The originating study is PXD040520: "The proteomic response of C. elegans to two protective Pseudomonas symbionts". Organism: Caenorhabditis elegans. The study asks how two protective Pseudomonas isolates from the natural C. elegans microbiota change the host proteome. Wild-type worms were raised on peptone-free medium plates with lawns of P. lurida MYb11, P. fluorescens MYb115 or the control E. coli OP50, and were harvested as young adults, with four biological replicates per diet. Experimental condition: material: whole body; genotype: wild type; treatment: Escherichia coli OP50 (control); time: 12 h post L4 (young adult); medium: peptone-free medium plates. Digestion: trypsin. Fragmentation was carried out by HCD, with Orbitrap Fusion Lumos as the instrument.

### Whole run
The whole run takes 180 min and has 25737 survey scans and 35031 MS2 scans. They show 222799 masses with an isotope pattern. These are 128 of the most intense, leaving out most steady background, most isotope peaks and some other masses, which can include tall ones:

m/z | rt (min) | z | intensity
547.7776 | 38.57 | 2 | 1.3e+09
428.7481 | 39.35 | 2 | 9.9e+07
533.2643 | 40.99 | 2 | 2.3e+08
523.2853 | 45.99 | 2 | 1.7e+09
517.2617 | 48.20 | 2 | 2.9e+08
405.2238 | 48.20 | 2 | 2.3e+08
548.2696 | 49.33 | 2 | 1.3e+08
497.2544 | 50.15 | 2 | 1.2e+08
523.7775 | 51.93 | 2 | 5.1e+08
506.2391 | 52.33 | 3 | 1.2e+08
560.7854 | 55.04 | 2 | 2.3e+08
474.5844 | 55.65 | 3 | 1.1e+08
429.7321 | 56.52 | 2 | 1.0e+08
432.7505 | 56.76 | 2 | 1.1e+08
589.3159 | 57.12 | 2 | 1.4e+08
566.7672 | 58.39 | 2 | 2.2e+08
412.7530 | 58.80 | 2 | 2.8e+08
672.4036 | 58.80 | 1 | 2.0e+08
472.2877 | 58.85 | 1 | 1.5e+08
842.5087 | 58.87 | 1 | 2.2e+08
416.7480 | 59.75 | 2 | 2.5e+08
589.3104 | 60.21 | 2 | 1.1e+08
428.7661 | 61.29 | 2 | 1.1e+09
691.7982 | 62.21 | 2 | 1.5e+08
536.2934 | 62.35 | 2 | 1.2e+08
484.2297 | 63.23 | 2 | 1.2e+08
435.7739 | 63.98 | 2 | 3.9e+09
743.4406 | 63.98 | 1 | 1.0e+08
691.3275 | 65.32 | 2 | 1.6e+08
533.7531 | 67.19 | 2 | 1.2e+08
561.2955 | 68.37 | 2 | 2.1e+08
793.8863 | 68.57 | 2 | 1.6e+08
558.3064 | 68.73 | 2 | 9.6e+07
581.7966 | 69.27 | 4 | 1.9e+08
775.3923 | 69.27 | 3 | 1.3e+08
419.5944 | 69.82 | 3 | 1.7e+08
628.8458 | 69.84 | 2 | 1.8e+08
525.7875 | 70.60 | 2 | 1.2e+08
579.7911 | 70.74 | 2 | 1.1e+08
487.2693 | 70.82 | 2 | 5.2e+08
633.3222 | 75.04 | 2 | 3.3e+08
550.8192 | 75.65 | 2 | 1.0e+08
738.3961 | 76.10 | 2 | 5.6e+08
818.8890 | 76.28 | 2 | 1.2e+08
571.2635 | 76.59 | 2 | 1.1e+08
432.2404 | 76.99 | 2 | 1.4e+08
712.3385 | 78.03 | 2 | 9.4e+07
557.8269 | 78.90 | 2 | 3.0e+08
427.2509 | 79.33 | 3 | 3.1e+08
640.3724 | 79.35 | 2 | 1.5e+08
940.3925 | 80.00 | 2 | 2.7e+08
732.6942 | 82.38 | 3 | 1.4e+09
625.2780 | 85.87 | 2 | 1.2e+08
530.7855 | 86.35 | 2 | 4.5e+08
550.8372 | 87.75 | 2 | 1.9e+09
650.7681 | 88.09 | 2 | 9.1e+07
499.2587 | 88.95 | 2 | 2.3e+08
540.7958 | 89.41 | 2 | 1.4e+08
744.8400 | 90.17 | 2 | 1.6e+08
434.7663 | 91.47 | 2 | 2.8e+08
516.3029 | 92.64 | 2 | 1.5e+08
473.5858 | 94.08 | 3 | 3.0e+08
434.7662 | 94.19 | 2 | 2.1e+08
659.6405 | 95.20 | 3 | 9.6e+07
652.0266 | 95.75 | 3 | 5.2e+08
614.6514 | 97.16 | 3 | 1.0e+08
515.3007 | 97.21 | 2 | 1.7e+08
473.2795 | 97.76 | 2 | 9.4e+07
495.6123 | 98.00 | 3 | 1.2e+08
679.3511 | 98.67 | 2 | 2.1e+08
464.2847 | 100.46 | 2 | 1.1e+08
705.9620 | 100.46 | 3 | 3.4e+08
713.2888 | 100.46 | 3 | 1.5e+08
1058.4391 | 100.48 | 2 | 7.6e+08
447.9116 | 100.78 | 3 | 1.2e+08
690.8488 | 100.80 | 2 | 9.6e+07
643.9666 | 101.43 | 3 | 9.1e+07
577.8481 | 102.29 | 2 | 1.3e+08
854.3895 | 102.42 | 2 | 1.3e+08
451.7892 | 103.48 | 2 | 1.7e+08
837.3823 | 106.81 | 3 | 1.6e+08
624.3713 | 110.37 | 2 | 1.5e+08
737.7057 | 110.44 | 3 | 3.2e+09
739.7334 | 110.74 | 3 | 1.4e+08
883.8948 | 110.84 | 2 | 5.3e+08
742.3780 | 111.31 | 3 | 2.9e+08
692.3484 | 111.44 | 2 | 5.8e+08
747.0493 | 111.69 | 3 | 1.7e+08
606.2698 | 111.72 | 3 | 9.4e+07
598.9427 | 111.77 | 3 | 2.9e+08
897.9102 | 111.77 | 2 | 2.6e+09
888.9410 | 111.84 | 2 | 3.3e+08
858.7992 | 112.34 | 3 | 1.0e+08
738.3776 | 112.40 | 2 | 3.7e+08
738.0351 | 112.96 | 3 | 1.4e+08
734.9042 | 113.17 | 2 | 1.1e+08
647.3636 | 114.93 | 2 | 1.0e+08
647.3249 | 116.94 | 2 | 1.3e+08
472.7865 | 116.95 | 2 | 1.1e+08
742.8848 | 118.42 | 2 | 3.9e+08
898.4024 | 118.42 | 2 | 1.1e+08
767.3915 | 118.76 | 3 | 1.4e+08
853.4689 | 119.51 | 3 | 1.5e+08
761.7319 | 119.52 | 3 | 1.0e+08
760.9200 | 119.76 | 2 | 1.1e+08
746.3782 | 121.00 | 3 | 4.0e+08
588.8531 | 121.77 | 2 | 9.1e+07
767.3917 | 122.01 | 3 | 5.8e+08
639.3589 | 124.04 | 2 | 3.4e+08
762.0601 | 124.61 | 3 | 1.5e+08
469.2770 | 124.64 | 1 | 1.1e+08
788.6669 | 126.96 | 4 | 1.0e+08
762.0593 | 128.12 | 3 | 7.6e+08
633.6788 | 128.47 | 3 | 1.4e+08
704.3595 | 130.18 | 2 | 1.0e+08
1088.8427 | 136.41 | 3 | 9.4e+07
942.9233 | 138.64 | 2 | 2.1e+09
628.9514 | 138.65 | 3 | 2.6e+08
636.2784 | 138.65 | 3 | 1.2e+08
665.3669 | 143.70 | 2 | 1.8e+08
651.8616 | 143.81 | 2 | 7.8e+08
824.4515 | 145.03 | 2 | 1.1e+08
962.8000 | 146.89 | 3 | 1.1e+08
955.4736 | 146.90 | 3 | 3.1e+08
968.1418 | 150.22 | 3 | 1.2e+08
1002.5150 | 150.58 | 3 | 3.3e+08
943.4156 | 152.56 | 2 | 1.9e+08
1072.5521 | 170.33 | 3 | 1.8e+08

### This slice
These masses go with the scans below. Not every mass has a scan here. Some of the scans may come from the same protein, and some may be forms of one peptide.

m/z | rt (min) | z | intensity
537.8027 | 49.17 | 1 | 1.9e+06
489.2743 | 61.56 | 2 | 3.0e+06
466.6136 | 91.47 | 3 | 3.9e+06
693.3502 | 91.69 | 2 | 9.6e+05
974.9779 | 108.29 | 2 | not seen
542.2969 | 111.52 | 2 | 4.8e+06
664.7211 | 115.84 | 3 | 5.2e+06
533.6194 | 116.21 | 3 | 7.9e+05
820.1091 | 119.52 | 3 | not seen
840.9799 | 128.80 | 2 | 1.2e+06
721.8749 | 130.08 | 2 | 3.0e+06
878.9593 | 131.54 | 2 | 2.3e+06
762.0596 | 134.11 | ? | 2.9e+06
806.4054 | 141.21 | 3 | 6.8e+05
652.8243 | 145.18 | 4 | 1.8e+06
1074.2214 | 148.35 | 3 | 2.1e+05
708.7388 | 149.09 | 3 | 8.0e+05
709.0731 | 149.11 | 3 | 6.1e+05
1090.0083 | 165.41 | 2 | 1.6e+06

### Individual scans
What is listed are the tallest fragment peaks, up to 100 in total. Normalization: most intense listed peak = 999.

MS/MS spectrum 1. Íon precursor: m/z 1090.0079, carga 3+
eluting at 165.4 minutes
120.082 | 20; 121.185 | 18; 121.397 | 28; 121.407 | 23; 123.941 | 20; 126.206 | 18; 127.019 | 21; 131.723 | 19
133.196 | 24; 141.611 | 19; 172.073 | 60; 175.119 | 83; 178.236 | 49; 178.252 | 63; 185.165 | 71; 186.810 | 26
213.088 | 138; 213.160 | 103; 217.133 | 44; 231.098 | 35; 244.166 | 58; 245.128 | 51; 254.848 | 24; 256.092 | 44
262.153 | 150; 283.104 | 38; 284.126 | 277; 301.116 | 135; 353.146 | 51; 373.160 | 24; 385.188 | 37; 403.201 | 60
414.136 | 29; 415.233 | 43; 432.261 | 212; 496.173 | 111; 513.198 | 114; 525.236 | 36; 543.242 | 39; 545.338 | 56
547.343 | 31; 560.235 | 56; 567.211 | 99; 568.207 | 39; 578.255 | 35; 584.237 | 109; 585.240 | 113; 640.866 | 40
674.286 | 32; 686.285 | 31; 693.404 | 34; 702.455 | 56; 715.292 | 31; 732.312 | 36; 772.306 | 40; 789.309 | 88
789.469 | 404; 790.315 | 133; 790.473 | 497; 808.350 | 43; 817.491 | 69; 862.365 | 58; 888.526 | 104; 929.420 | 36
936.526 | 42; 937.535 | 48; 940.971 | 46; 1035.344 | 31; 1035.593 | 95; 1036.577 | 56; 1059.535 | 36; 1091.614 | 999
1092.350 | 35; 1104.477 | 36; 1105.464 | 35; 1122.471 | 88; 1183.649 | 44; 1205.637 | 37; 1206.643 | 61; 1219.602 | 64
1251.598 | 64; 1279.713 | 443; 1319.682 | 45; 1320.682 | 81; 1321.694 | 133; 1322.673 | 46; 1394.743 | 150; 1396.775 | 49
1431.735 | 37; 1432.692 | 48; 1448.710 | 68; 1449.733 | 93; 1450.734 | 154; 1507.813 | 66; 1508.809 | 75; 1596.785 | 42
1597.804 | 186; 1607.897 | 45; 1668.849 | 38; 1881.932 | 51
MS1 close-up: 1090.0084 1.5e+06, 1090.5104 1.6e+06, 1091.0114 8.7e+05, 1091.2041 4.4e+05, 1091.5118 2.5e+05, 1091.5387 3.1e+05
Peak labels: no ion series assigned
Interpretation: unidentified

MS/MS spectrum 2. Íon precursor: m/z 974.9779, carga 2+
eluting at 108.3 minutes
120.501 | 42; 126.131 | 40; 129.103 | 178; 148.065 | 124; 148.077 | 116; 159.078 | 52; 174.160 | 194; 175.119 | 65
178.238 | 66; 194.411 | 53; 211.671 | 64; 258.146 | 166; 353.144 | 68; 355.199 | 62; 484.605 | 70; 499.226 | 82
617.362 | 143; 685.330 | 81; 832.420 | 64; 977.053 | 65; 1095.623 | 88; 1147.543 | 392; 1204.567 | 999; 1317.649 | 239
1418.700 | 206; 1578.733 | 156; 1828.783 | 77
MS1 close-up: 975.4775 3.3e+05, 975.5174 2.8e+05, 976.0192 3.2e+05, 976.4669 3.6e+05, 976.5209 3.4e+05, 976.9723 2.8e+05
Peak labels: y1 = 175.119, y5 = 617.362, y10 = 1147.543, y11 = 1204.567, y12 = 1317.649, y13 = 1418.700, y14 = 1578.733, b2 = 159.078, b3 = 258.146
Interpretation: TGVIC[Carbamidomethyl]TIGPAC[Carbamidomethyl]SDVETLR
Estimated confidence: 0.99

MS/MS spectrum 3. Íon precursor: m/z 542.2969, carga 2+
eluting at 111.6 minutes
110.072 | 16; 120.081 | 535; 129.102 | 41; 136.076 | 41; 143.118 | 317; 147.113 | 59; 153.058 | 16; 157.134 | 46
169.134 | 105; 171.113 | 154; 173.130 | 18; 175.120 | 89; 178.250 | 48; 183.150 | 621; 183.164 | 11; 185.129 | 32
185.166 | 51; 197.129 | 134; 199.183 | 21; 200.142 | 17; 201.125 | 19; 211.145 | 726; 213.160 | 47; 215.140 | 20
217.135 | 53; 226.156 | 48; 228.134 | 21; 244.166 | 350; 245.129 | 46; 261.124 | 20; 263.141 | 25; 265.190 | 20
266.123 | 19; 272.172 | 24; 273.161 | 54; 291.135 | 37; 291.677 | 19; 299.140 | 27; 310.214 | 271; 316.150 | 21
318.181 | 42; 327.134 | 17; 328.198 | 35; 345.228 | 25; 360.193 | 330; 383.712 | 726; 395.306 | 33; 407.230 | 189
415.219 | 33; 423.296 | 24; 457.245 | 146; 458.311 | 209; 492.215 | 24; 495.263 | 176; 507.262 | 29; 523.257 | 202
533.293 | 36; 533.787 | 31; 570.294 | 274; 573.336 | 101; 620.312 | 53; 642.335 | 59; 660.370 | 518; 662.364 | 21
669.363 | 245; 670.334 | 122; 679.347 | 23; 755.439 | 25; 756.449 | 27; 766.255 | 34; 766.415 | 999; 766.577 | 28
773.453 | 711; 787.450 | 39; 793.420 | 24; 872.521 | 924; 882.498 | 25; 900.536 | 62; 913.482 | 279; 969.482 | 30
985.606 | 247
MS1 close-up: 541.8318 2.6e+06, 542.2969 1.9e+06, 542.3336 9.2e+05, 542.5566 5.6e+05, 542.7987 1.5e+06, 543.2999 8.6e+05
Peak labels: y1 = 147.113, y2 = 244.166, y3 = 407.230, y4 = 570.294, y5 = 669.363, y6 = 766.415, y6++ = 383.712, y7 = 913.482, y7++ = 457.245, b2 = 171.113, b3 = 318.181, y1-H2O = 129.102, y2-H2O = 226.156, a2 = 143.118, precursor-H2O++ = 533.293, precursor-NH3++ = 533.787, internal-PVY = 360.193, internal-FPVY = 507.262, internal-PVYY = 523.257, internal-PVYYP = 620.312, imm F = 120.081, imm Y = 136.076
Interpretation: GIFPVYYPK
Estimated confidence: 0.99

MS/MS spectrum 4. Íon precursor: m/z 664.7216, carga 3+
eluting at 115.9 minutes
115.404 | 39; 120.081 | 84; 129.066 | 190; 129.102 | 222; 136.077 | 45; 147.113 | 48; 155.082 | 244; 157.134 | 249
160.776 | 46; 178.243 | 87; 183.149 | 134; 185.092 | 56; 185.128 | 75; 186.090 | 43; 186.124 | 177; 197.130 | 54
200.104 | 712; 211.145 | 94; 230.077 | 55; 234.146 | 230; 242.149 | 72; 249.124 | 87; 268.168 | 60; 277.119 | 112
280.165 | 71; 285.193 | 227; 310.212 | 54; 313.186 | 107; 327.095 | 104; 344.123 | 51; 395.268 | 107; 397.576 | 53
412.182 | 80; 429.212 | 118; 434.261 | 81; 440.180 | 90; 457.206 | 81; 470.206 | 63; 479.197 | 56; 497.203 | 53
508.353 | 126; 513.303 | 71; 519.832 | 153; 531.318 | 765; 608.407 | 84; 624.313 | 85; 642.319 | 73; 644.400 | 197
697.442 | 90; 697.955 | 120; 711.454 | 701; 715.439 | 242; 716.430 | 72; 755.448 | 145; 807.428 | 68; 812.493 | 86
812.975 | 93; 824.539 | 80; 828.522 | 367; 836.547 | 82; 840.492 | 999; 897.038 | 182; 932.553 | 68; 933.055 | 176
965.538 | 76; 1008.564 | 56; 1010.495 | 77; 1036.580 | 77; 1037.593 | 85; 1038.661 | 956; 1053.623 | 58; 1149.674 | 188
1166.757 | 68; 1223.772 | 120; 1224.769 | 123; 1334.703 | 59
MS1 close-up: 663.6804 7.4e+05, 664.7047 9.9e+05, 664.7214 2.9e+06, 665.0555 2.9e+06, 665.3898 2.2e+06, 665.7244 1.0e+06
Peak labels: y1 = 147.113, y2 = 234.146, y4 = 434.261, y5 = 531.318, y6 = 644.400, y7 = 715.439, y8 = 828.522, y10 = 1038.661, y10++ = 519.832, y11 = 1166.757, y12 = 1223.772, y14++ = 697.442, y17++ = 840.492, y18++ = 897.038, y19++ = 932.553, b2 = 129.066, b3 = 200.104, b4 = 313.186, y1-H2O = 129.102, y5-H2O = 513.303, a4 = 285.193, internal-AI-CO = 157.134, internal-PI-CO = 183.149, internal-PS = 185.092, internal-AI = 185.128, internal-GK = 186.124, internal-PI = 211.145, internal-ND = 230.077, internal-AIG = 242.149, internal-GNDG = 344.123, internal-PIIA = 395.268, internal-PIIAL = 508.353, y12 M+1 = 1224.769
Interpretation: GAAIGNDGLGKPIIALPSISK
Estimated confidence: 0.99

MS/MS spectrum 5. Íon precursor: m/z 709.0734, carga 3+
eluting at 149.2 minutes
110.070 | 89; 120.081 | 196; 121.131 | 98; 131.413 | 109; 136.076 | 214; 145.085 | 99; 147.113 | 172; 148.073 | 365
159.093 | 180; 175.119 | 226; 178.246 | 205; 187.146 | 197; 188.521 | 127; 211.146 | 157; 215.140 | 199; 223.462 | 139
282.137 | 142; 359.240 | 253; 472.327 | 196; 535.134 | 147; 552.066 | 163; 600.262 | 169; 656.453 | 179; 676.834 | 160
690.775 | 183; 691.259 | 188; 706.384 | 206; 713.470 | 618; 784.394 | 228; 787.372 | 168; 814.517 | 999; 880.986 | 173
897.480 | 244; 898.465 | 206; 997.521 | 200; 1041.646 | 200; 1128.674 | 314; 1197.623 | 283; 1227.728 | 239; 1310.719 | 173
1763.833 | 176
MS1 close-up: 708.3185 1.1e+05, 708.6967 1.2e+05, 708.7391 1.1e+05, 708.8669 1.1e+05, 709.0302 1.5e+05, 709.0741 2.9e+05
Peak labels: y1 = 175.119, y3 = 359.240, y4 = 472.327, y6 = 656.453, y7 = 713.470, y8 = 814.517, y11 = 1041.646, y12 = 1128.674, y13 = 1227.728, b7 = 784.394, b8 = 897.480, b12 = 1197.623, b13 = 1310.719, b14++ = 706.384, internal-LT-CO = 187.146, internal-PI = 211.146, internal-LT = 215.140
Interpretation: KEDPINSIVSGGLTGALLAIR isolated at M+1
Estimated confidence: 0.99

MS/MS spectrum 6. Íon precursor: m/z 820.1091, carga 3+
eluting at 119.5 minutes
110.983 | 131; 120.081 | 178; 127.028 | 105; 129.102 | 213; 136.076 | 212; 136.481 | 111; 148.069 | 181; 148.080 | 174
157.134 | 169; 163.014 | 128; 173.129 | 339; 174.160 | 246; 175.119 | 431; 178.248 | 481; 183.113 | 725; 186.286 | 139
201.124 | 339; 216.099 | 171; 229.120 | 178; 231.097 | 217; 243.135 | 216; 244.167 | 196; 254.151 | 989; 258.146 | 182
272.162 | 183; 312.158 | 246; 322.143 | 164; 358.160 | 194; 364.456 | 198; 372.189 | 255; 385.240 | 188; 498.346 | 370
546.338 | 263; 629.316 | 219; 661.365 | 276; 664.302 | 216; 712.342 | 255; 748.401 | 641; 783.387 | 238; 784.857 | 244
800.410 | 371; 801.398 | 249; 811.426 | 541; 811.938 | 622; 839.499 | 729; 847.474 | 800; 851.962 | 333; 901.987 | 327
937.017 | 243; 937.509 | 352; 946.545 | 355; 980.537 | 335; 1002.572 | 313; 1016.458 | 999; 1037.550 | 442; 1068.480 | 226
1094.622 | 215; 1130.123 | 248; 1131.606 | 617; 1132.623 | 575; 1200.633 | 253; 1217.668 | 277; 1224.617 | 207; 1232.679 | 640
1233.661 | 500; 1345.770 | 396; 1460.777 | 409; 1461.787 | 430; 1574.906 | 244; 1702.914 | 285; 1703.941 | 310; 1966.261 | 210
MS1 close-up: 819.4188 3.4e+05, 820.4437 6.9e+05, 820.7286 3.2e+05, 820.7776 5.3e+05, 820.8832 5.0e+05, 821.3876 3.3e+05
Peak labels: y1 = 175.119, y5 = 546.338, y6 = 661.365, y7 = 748.401, y8 = 847.474, y9 = 946.545, y11 = 1131.606, y12 = 1232.679, y13 = 1345.770, y14 = 1460.777, y16 = 1702.914, y16++ = 851.962, y18++ = 937.017, y19++ = 980.537, y20++ = 1037.550, b2 = 201.124, b3 = 272.162, b4 = 385.240, b2-H2O = 183.113, b3-H2O = 254.151, a2 = 173.129, a3 = 244.167, internal-SAV = 258.146, internal-NSAV = 372.189, y14 M+1 = 1461.787
Interpretation: VTAINSAVEIDLTGQVVSDSVGKR
Estimated confidence: 0.99

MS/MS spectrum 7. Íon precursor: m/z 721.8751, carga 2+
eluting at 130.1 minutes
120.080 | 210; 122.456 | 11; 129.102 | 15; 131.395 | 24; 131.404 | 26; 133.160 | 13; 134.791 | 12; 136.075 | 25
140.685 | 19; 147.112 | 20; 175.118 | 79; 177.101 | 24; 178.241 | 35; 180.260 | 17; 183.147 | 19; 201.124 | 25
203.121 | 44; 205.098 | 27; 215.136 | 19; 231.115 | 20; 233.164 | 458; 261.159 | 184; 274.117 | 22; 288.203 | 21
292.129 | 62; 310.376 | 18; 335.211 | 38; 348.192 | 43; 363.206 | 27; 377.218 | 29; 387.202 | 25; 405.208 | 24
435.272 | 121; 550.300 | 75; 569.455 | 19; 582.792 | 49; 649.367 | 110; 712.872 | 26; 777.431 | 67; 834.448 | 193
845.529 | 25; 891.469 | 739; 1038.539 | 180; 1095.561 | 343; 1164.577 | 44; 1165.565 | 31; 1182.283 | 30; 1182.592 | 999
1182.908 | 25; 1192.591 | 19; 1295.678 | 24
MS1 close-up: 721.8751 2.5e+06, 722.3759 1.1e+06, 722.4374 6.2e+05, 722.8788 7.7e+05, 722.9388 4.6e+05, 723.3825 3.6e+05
Peak labels: y1 = 175.118, y2 = 288.203, y3 = 435.272, y4 = 550.300, y5 = 649.367, y6 = 777.431, y7 = 834.448, y8 = 891.469, y9 = 1038.539, y10 = 1095.561, y11 = 1182.592, y12 = 1295.678, b2 = 261.159, b3 = 348.192, y11-H2O = 1164.577, y11-NH3 = 1165.565, y11-H2O++ = 582.792, b4-H2O = 387.202, a2 = 233.164, precursor-H2O++ = 712.872, internal-GF-CO = 177.101, internal-LS = 201.124, internal-GF = 205.098, internal-SGF-H2O = 274.117, internal-SGF = 292.129, imm F = 120.080
Interpretation: FLSGFGGQVDFIR
Estimated confidence: 0.99

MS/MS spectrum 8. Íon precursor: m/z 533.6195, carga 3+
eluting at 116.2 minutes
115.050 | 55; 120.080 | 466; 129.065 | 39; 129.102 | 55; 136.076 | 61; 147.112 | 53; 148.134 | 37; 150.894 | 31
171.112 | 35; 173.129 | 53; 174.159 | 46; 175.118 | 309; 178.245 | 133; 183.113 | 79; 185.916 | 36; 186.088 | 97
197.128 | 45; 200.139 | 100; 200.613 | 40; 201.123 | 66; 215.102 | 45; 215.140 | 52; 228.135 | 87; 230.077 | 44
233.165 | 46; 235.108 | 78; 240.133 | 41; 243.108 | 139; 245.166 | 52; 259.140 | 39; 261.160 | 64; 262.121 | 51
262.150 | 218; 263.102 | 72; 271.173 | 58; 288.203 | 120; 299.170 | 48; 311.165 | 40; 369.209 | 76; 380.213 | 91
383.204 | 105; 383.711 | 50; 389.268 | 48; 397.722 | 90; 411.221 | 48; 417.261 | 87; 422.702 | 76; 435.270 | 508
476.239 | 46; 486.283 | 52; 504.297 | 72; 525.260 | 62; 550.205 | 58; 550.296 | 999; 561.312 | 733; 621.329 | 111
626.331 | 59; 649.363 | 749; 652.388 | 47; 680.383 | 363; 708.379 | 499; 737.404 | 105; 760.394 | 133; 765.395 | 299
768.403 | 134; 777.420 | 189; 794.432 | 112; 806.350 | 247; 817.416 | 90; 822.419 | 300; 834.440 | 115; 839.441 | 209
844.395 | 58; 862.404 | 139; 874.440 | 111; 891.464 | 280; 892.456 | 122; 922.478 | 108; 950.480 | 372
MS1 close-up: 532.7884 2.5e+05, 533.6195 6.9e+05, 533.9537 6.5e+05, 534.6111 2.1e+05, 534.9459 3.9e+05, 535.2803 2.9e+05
Relative to scan 7, this peptide measures about 156.10 Da heavier. Shared peaks include that scan's y1, y2, y3, y4, y5, y6, y7 and y8. Moved by the same mass: scan 7's b2 to 417.261 (b3 here), b3 to 504.297 (b4 here).
Peak labels: y1 = 175.118, y2 = 288.203, y3 = 435.270, y4 = 550.296, y5 = 649.363, y6 = 777.420, y7 = 834.440, y8 = 891.464, b3 = 417.261, b4 = 504.297, b5 = 561.312, b6 = 708.379, b7 = 765.395, b7++ = 383.204, b8 = 822.419, b9 = 950.480, y2-NH3 = 271.173, y6-NH3 = 760.394, y6-H2O++ = 380.213, y7-NH3 = 817.416, y8-NH3 = 874.440, b4-H2O = 486.283, a3 = 389.268, a6 = 680.383, a7 = 737.404, a8 = 794.432, internal-GG = 115.050, internal-LS-CO = 173.129, internal-LS-H2O = 183.113, internal-GQ = 186.088, internal-QV-CO = 200.139, internal-LS = 201.123, internal-VD = 215.102, internal-QV = 228.135, internal-FL-CO = 233.165, internal-DF-CO = 235.108, internal-GGQ = 243.108, internal-FL = 261.160, internal-DF = 263.102, imm F = 120.080
Interpretation: RFLSGFGGQVDFIR
Estimated confidence: 0.99

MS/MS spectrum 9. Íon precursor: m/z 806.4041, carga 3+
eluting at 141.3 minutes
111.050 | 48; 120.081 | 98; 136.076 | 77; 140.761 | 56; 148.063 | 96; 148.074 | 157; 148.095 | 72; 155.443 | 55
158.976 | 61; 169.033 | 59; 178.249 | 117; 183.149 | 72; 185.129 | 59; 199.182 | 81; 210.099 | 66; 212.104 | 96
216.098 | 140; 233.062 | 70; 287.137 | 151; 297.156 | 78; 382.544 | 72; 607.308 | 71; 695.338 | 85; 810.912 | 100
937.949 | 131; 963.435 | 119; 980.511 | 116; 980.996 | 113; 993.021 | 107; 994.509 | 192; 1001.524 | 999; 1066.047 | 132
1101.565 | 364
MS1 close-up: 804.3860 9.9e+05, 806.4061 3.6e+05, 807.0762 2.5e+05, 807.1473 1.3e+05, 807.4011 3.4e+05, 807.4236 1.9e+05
Peak labels: y19++ = 1001.524, y20++ = 1066.047, y21++ = 1101.565, b2 = 216.098, b3 = 287.137, b18++ = 937.949, internal-PN = 212.104, imm F = 120.081
Interpretation: SQAEPGLDQTRPFGIPTGLPNLS with a sodium ion in place of a proton (+21.982 Da) (unlocalised)
Estimated confidence: 0.40
Next best: something unlisted [0.60]

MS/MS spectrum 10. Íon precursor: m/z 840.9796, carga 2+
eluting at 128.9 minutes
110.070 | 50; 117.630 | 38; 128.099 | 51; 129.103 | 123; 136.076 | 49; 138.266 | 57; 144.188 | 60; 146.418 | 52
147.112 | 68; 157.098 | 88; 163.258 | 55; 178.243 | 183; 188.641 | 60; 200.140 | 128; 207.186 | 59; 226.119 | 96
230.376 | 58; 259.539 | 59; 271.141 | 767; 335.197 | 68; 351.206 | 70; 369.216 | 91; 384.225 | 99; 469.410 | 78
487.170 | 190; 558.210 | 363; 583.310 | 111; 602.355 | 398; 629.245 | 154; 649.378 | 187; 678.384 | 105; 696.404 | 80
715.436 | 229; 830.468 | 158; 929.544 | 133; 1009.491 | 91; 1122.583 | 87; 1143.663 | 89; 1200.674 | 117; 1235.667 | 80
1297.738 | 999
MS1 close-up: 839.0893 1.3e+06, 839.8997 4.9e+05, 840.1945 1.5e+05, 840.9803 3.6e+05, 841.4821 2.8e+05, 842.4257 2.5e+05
Peak labels: y1 = 147.112, y3 = 335.197, y6 = 602.355, y7 = 715.436, y8 = 830.468, y9 = 929.544, y11 = 1143.663, y12 = 1200.674, y13 = 1297.738, y13++ = 649.378, b2 = 157.098, b3 = 271.141, b4 = 384.225, a2 = 129.103, internal-LPGT = 369.216, internal-PGTIVD = 583.310
Interpretation: GVNLPGTIVDLPAVTSK
Estimated confidence: 0.99

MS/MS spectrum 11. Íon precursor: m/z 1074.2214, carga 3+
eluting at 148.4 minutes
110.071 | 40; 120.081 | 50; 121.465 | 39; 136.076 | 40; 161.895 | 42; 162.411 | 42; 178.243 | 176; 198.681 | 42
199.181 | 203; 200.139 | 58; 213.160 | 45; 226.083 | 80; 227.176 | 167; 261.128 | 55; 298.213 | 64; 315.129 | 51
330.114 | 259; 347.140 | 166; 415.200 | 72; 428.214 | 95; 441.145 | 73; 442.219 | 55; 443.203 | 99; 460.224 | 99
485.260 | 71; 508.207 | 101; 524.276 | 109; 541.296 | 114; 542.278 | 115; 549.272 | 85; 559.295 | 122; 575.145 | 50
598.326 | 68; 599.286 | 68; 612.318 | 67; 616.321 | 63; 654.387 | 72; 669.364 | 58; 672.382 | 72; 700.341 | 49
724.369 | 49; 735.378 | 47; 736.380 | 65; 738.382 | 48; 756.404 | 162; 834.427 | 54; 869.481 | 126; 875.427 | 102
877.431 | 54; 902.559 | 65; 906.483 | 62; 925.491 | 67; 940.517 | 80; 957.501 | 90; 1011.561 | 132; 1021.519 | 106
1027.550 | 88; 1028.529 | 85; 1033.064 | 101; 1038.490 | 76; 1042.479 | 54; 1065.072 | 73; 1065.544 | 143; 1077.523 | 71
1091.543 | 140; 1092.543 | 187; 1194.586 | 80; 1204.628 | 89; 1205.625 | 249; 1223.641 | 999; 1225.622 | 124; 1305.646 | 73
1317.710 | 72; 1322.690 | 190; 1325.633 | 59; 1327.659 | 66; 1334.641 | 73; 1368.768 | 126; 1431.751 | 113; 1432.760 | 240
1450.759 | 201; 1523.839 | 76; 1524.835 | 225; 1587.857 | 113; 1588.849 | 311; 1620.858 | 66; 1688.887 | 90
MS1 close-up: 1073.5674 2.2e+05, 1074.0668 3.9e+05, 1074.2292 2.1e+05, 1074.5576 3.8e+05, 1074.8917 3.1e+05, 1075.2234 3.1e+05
Peak labels: y5 = 598.326, y6 = 669.364, y7 = 756.404, y8 = 869.481, y9 = 940.517, y10 = 1011.561, y12 = 1223.641, y12++ = 612.318, y13 = 1322.690, y15 = 1450.759, y17 = 1620.858, b2 = 227.176, b3 = 298.213, b5 = 541.296, b6 = 654.387, y7-H2O = 738.382, y12-H2O = 1205.625, y15-H2O = 1432.760, y25-H2O++ = 1225.622, b5-NH3 = 524.276, b12-H2O = 1194.586, a2 = 199.181, internal-AEN = 315.129, internal-IAEN = 428.214, imm H = 110.071
Interpretation: IIAENLVDN[Deamidated]GATLQM[Oxidation]GIGAVPDAALSALSNHK
Estimated confidence: 0.85
Next best: something unlisted [0.15]

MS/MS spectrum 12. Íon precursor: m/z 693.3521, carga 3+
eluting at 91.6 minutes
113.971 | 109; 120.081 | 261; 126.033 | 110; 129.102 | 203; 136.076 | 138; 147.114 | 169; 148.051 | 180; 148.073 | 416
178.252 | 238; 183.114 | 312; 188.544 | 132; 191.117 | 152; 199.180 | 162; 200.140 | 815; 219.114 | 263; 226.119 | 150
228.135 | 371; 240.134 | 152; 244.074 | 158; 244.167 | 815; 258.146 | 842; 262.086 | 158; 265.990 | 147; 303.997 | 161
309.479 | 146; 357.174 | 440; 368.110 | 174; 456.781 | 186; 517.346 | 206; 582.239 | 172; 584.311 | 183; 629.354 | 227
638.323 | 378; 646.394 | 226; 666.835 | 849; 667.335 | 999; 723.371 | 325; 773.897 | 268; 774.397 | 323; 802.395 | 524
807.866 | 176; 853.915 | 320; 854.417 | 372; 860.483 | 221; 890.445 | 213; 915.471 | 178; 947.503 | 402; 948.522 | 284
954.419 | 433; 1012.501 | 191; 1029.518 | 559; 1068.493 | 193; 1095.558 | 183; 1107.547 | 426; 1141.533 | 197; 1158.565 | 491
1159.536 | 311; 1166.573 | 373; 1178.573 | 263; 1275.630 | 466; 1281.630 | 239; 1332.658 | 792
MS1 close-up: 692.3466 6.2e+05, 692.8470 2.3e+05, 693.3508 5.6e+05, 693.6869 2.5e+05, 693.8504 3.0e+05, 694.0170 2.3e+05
Peak labels: y1 = 147.114, y4 = 517.346, y5 = 646.394, y7 = 860.483, y8 = 947.503, y9 = 1107.547, y10 = 1178.573, y11 = 1275.630, y11++ = 638.323, y12 = 1332.658, y12++ = 666.835, y13++ = 723.371, y14++ = 773.897, y15++ = 853.915, b3 = 258.146, y1-H2O = 129.102, y3-NH3++ = 200.140, y5-NH3 = 629.354, b3-H2O = 240.134, internal-GPA = 226.119, y12++ M+1 = 667.335, y14++ M+1 = 774.397, y15++ M+1 = 854.417
Interpretation: TGVIC[Carbamidomethyl]TIGPAC[Carbamidomethyl]SDVETLRK isolated at M+1
Estimated confidence: 0.99

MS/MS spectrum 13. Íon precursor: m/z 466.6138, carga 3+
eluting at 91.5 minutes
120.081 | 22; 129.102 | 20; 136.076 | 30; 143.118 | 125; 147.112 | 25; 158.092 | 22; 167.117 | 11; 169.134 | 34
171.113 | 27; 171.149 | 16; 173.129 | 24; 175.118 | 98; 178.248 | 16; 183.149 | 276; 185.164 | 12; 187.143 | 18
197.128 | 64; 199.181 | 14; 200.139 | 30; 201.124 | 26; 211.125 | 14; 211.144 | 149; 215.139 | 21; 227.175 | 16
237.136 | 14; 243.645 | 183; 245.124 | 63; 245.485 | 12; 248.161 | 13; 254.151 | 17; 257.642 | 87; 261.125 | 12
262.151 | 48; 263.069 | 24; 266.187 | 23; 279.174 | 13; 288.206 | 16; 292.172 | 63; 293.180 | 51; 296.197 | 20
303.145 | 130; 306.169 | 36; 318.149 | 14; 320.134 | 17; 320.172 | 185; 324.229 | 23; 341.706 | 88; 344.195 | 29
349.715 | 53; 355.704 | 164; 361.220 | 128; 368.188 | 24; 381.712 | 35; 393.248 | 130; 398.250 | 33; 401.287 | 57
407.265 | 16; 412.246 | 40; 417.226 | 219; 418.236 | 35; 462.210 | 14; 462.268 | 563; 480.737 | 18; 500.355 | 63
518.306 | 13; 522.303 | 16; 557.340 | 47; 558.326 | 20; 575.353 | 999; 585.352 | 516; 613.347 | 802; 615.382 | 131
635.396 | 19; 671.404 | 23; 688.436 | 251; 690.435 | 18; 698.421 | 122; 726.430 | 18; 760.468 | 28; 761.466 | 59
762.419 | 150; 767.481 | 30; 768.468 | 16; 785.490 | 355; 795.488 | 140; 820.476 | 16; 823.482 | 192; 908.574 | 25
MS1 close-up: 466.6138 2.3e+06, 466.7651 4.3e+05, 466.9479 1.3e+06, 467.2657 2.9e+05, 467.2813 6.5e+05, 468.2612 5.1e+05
Peak labels: y1 = 175.118, y2 = 262.151, y3 = 361.220, y4 = 462.268, y5 = 575.353, y6 = 688.436, y7 = 785.490, y7++ = 393.248, b2 = 320.172, b3 = 417.226, b4++ = 257.642, b5 = 613.347, b6++ = 355.704, b7 = 823.482, b7++ = 412.246, y1-NH3 = 158.092, y2-NH3 = 245.124, y3-NH3 = 344.195, y5-H2O = 557.340, y5-NH3 = 558.326, y5-H2O++ = 279.174, y6-NH3 = 671.404, y7-H2O = 767.481, y7-NH3 = 768.468, b2-NH3 = 303.145, a5 = 585.352, a7 = 795.488, internal-PV-CO = 169.134, internal-TV-CO = 173.129, internal-PI-CO = 183.149, internal-IT-CO = 187.143, internal-PV = 197.128, internal-II-CO = 199.181, internal-TV = 201.124, internal-PI = 211.144, internal-IT = 215.139, internal-II = 227.175, internal-PII = 324.229, internal-PVPI = 407.265, imm Y = 136.076
Interpretation: YRPPVPIITVSR
Estimated confidence: 0.99
Probably mixed in: GIM[Oxidation]DVLIR (2+, m/z 466.77): b2 = 171.113, y2 = 288.206, b3 = 318.149, y3 = 401.287, y4 = 500.355, y5 = 615.382, y6 = 762.419

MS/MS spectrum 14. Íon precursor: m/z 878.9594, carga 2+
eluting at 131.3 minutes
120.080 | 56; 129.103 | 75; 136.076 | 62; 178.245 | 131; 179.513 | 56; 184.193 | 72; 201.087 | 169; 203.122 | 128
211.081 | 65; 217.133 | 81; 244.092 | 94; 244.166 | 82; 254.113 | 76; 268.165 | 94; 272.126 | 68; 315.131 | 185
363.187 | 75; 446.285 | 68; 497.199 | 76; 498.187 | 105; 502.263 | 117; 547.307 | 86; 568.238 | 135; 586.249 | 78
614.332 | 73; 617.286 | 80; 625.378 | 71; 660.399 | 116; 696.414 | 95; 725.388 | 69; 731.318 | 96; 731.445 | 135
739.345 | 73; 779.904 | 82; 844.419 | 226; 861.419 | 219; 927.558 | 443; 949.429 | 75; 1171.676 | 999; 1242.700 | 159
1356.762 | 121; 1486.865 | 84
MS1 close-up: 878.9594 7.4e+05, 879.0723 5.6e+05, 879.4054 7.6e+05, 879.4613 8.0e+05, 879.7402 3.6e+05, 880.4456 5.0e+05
Peak labels: y3 = 363.187, y5 = 547.307, y6 = 660.399, y9 = 927.558, y11 = 1171.676, y12 = 1242.700, y13 = 1356.762, b2 = 201.087, b3 = 272.126, b6 = 586.249, y1-H2O = 129.103, b3-H2O = 254.113, b5-H2O = 497.199, b5-NH3 = 498.187, b6-H2O = 568.238, internal-EN = 244.092, internal-PVA = 268.165, internal-AEN = 315.131, internal-PFPVAI = 625.378, imm F = 120.080
Interpretation: EAAENAPFPVAIALDTK
Estimated confidence: 0.99

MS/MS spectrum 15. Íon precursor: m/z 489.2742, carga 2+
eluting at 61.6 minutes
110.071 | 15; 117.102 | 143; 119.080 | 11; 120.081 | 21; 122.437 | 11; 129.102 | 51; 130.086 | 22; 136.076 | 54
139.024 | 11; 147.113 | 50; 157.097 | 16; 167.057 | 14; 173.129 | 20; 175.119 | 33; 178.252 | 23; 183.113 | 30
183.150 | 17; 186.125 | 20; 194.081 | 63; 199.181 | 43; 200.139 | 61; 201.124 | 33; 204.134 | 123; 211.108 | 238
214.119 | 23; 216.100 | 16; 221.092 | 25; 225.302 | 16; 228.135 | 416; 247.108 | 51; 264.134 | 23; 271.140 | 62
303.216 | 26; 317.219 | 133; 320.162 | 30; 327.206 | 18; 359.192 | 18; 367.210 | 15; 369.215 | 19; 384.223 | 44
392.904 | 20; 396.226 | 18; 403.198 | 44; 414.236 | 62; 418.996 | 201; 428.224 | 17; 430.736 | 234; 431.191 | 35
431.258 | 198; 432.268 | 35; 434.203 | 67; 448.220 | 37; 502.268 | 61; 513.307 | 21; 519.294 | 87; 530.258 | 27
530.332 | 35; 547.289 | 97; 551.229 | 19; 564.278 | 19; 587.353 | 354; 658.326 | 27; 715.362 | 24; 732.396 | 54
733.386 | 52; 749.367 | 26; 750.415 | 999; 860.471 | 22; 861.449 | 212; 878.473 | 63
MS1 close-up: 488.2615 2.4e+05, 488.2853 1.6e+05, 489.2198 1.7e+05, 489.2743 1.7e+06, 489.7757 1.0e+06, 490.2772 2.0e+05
Peak labels: y1 = 147.113, y2 = 204.134, y3 = 317.219, y4 = 431.258, y5 = 530.332, y6 = 587.353, y7 = 750.415, y8 = 878.473, b2 = 228.135, b4 = 448.220, b5 = 547.289, y1-H2O = 129.102, y1-NH3 = 130.086, y2-H2O = 186.125, y4-NH3 = 414.236, y5-NH3 = 513.307, y7-NH3 = 733.386, y8-NH3 = 861.449, b2-NH3 = 211.108, b4-NH3 = 431.191, b5-NH3 = 530.258, a2 = 200.139, a5 = 519.294, internal-GV = 157.097, internal-VN = 214.119, internal-YG = 221.092, internal-GVN = 271.140, internal-YGV = 320.162, internal-VNL = 327.206, internal-GVNL = 384.223, internal-YGVN = 434.203, imm Y = 136.076
Interpretation: VQYGVNLGK
Estimated confidence: 0.99

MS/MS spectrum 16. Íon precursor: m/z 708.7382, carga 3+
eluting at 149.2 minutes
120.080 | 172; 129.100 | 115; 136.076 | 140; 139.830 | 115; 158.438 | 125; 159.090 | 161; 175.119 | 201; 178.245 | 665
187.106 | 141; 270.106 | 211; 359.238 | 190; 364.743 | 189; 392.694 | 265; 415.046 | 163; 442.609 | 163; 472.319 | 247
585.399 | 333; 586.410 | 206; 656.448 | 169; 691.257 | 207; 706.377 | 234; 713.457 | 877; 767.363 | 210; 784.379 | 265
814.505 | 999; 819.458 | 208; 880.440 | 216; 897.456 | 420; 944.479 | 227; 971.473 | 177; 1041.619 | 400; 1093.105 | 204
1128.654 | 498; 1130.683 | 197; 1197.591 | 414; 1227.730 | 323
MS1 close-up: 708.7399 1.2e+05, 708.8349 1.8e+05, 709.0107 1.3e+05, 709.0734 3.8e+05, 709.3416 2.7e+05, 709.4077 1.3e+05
Peak labels: y1 = 175.119, y3 = 359.238, y4 = 472.319, y5 = 585.399, y6 = 656.448, y7 = 713.457, y8 = 814.505, y11 = 1041.619, y12 = 1128.654, y13 = 1227.730, b7 = 784.379, b7++ = 392.694, b8 = 897.456, b12 = 1197.591, b14++ = 706.377, b7-NH3 = 767.363, b8-NH3 = 880.440, internal-VS = 187.106
Interpretation: KEDPINSIVSGGLTGALLAIR
Estimated confidence: 0.99

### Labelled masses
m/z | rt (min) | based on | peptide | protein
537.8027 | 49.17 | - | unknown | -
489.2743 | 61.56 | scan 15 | VQYGVNLGK | pyk-2
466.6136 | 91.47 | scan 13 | YRPPVPIITVSR | pyk-2
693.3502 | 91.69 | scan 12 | TGVIC[Carbamidomethyl]TIGPAC[Carbamidomethyl]SDVETLRK isolated at M+1 | pyk-2
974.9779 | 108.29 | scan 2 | TGVIC[Carbamidomethyl]TIGPAC[Carbamidomethyl]SDVETLR | pyk-2
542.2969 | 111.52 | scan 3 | GIFPVYYPK | pyk-2
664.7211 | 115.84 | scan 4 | GAAIGNDGLGKPIIALPSISK | acer-1
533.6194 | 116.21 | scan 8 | RFLSGFGGQVDFIR | acer-1
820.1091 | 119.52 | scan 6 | VTAINSAVEIDLTGQVVSDSVGKR | acer-1
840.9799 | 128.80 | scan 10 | GVNLPGTIVDLPAVTSK | pyk-2
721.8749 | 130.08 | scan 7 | FLSGFGGQVDFIR | acer-1
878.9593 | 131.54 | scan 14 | EAAENAPFPVAIALDTK | pyk-2
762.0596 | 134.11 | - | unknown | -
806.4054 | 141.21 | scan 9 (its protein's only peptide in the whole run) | SQAEPGLDQTRPFGIPTGLPNLS with a sodium ion in place of a proton (+21.982 Da); the site is not settled (only a guess) | timm-17B.1, if the peptide is right (rests on one peptide)
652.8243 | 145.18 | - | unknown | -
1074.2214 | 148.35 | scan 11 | IIAENLVDN[Deamidated]GATLQM[Oxidation]GIGAVPDAALSALSNHK | acer-1
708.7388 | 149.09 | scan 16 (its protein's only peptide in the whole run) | KEDPINSIVSGGLTGALLAIR | timm-17B.1 (rests on one peptide)
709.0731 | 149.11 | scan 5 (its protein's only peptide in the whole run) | KEDPINSIVSGGLTGALLAIR isolated at M+1 | timm-17B.1 (rests on one peptide)
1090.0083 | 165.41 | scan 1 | unknown | -

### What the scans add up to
- Scans 2, 3, 10, 12, 13, 14 and 15: 7 peptides of Pyruvate kinase (pyk-2, Q23539). These scans cover residues 36-54, 84-100, 192-208, 428-439, 452-460 and 474-482 of its 515 residues.
- Scans 4, 6, 7, 8 and 11: 5 peptides of Acetyl-CoA hydrolase (acer-1, Q18599). These scans cover residues 234-265 and 340-397 of its 471 residues.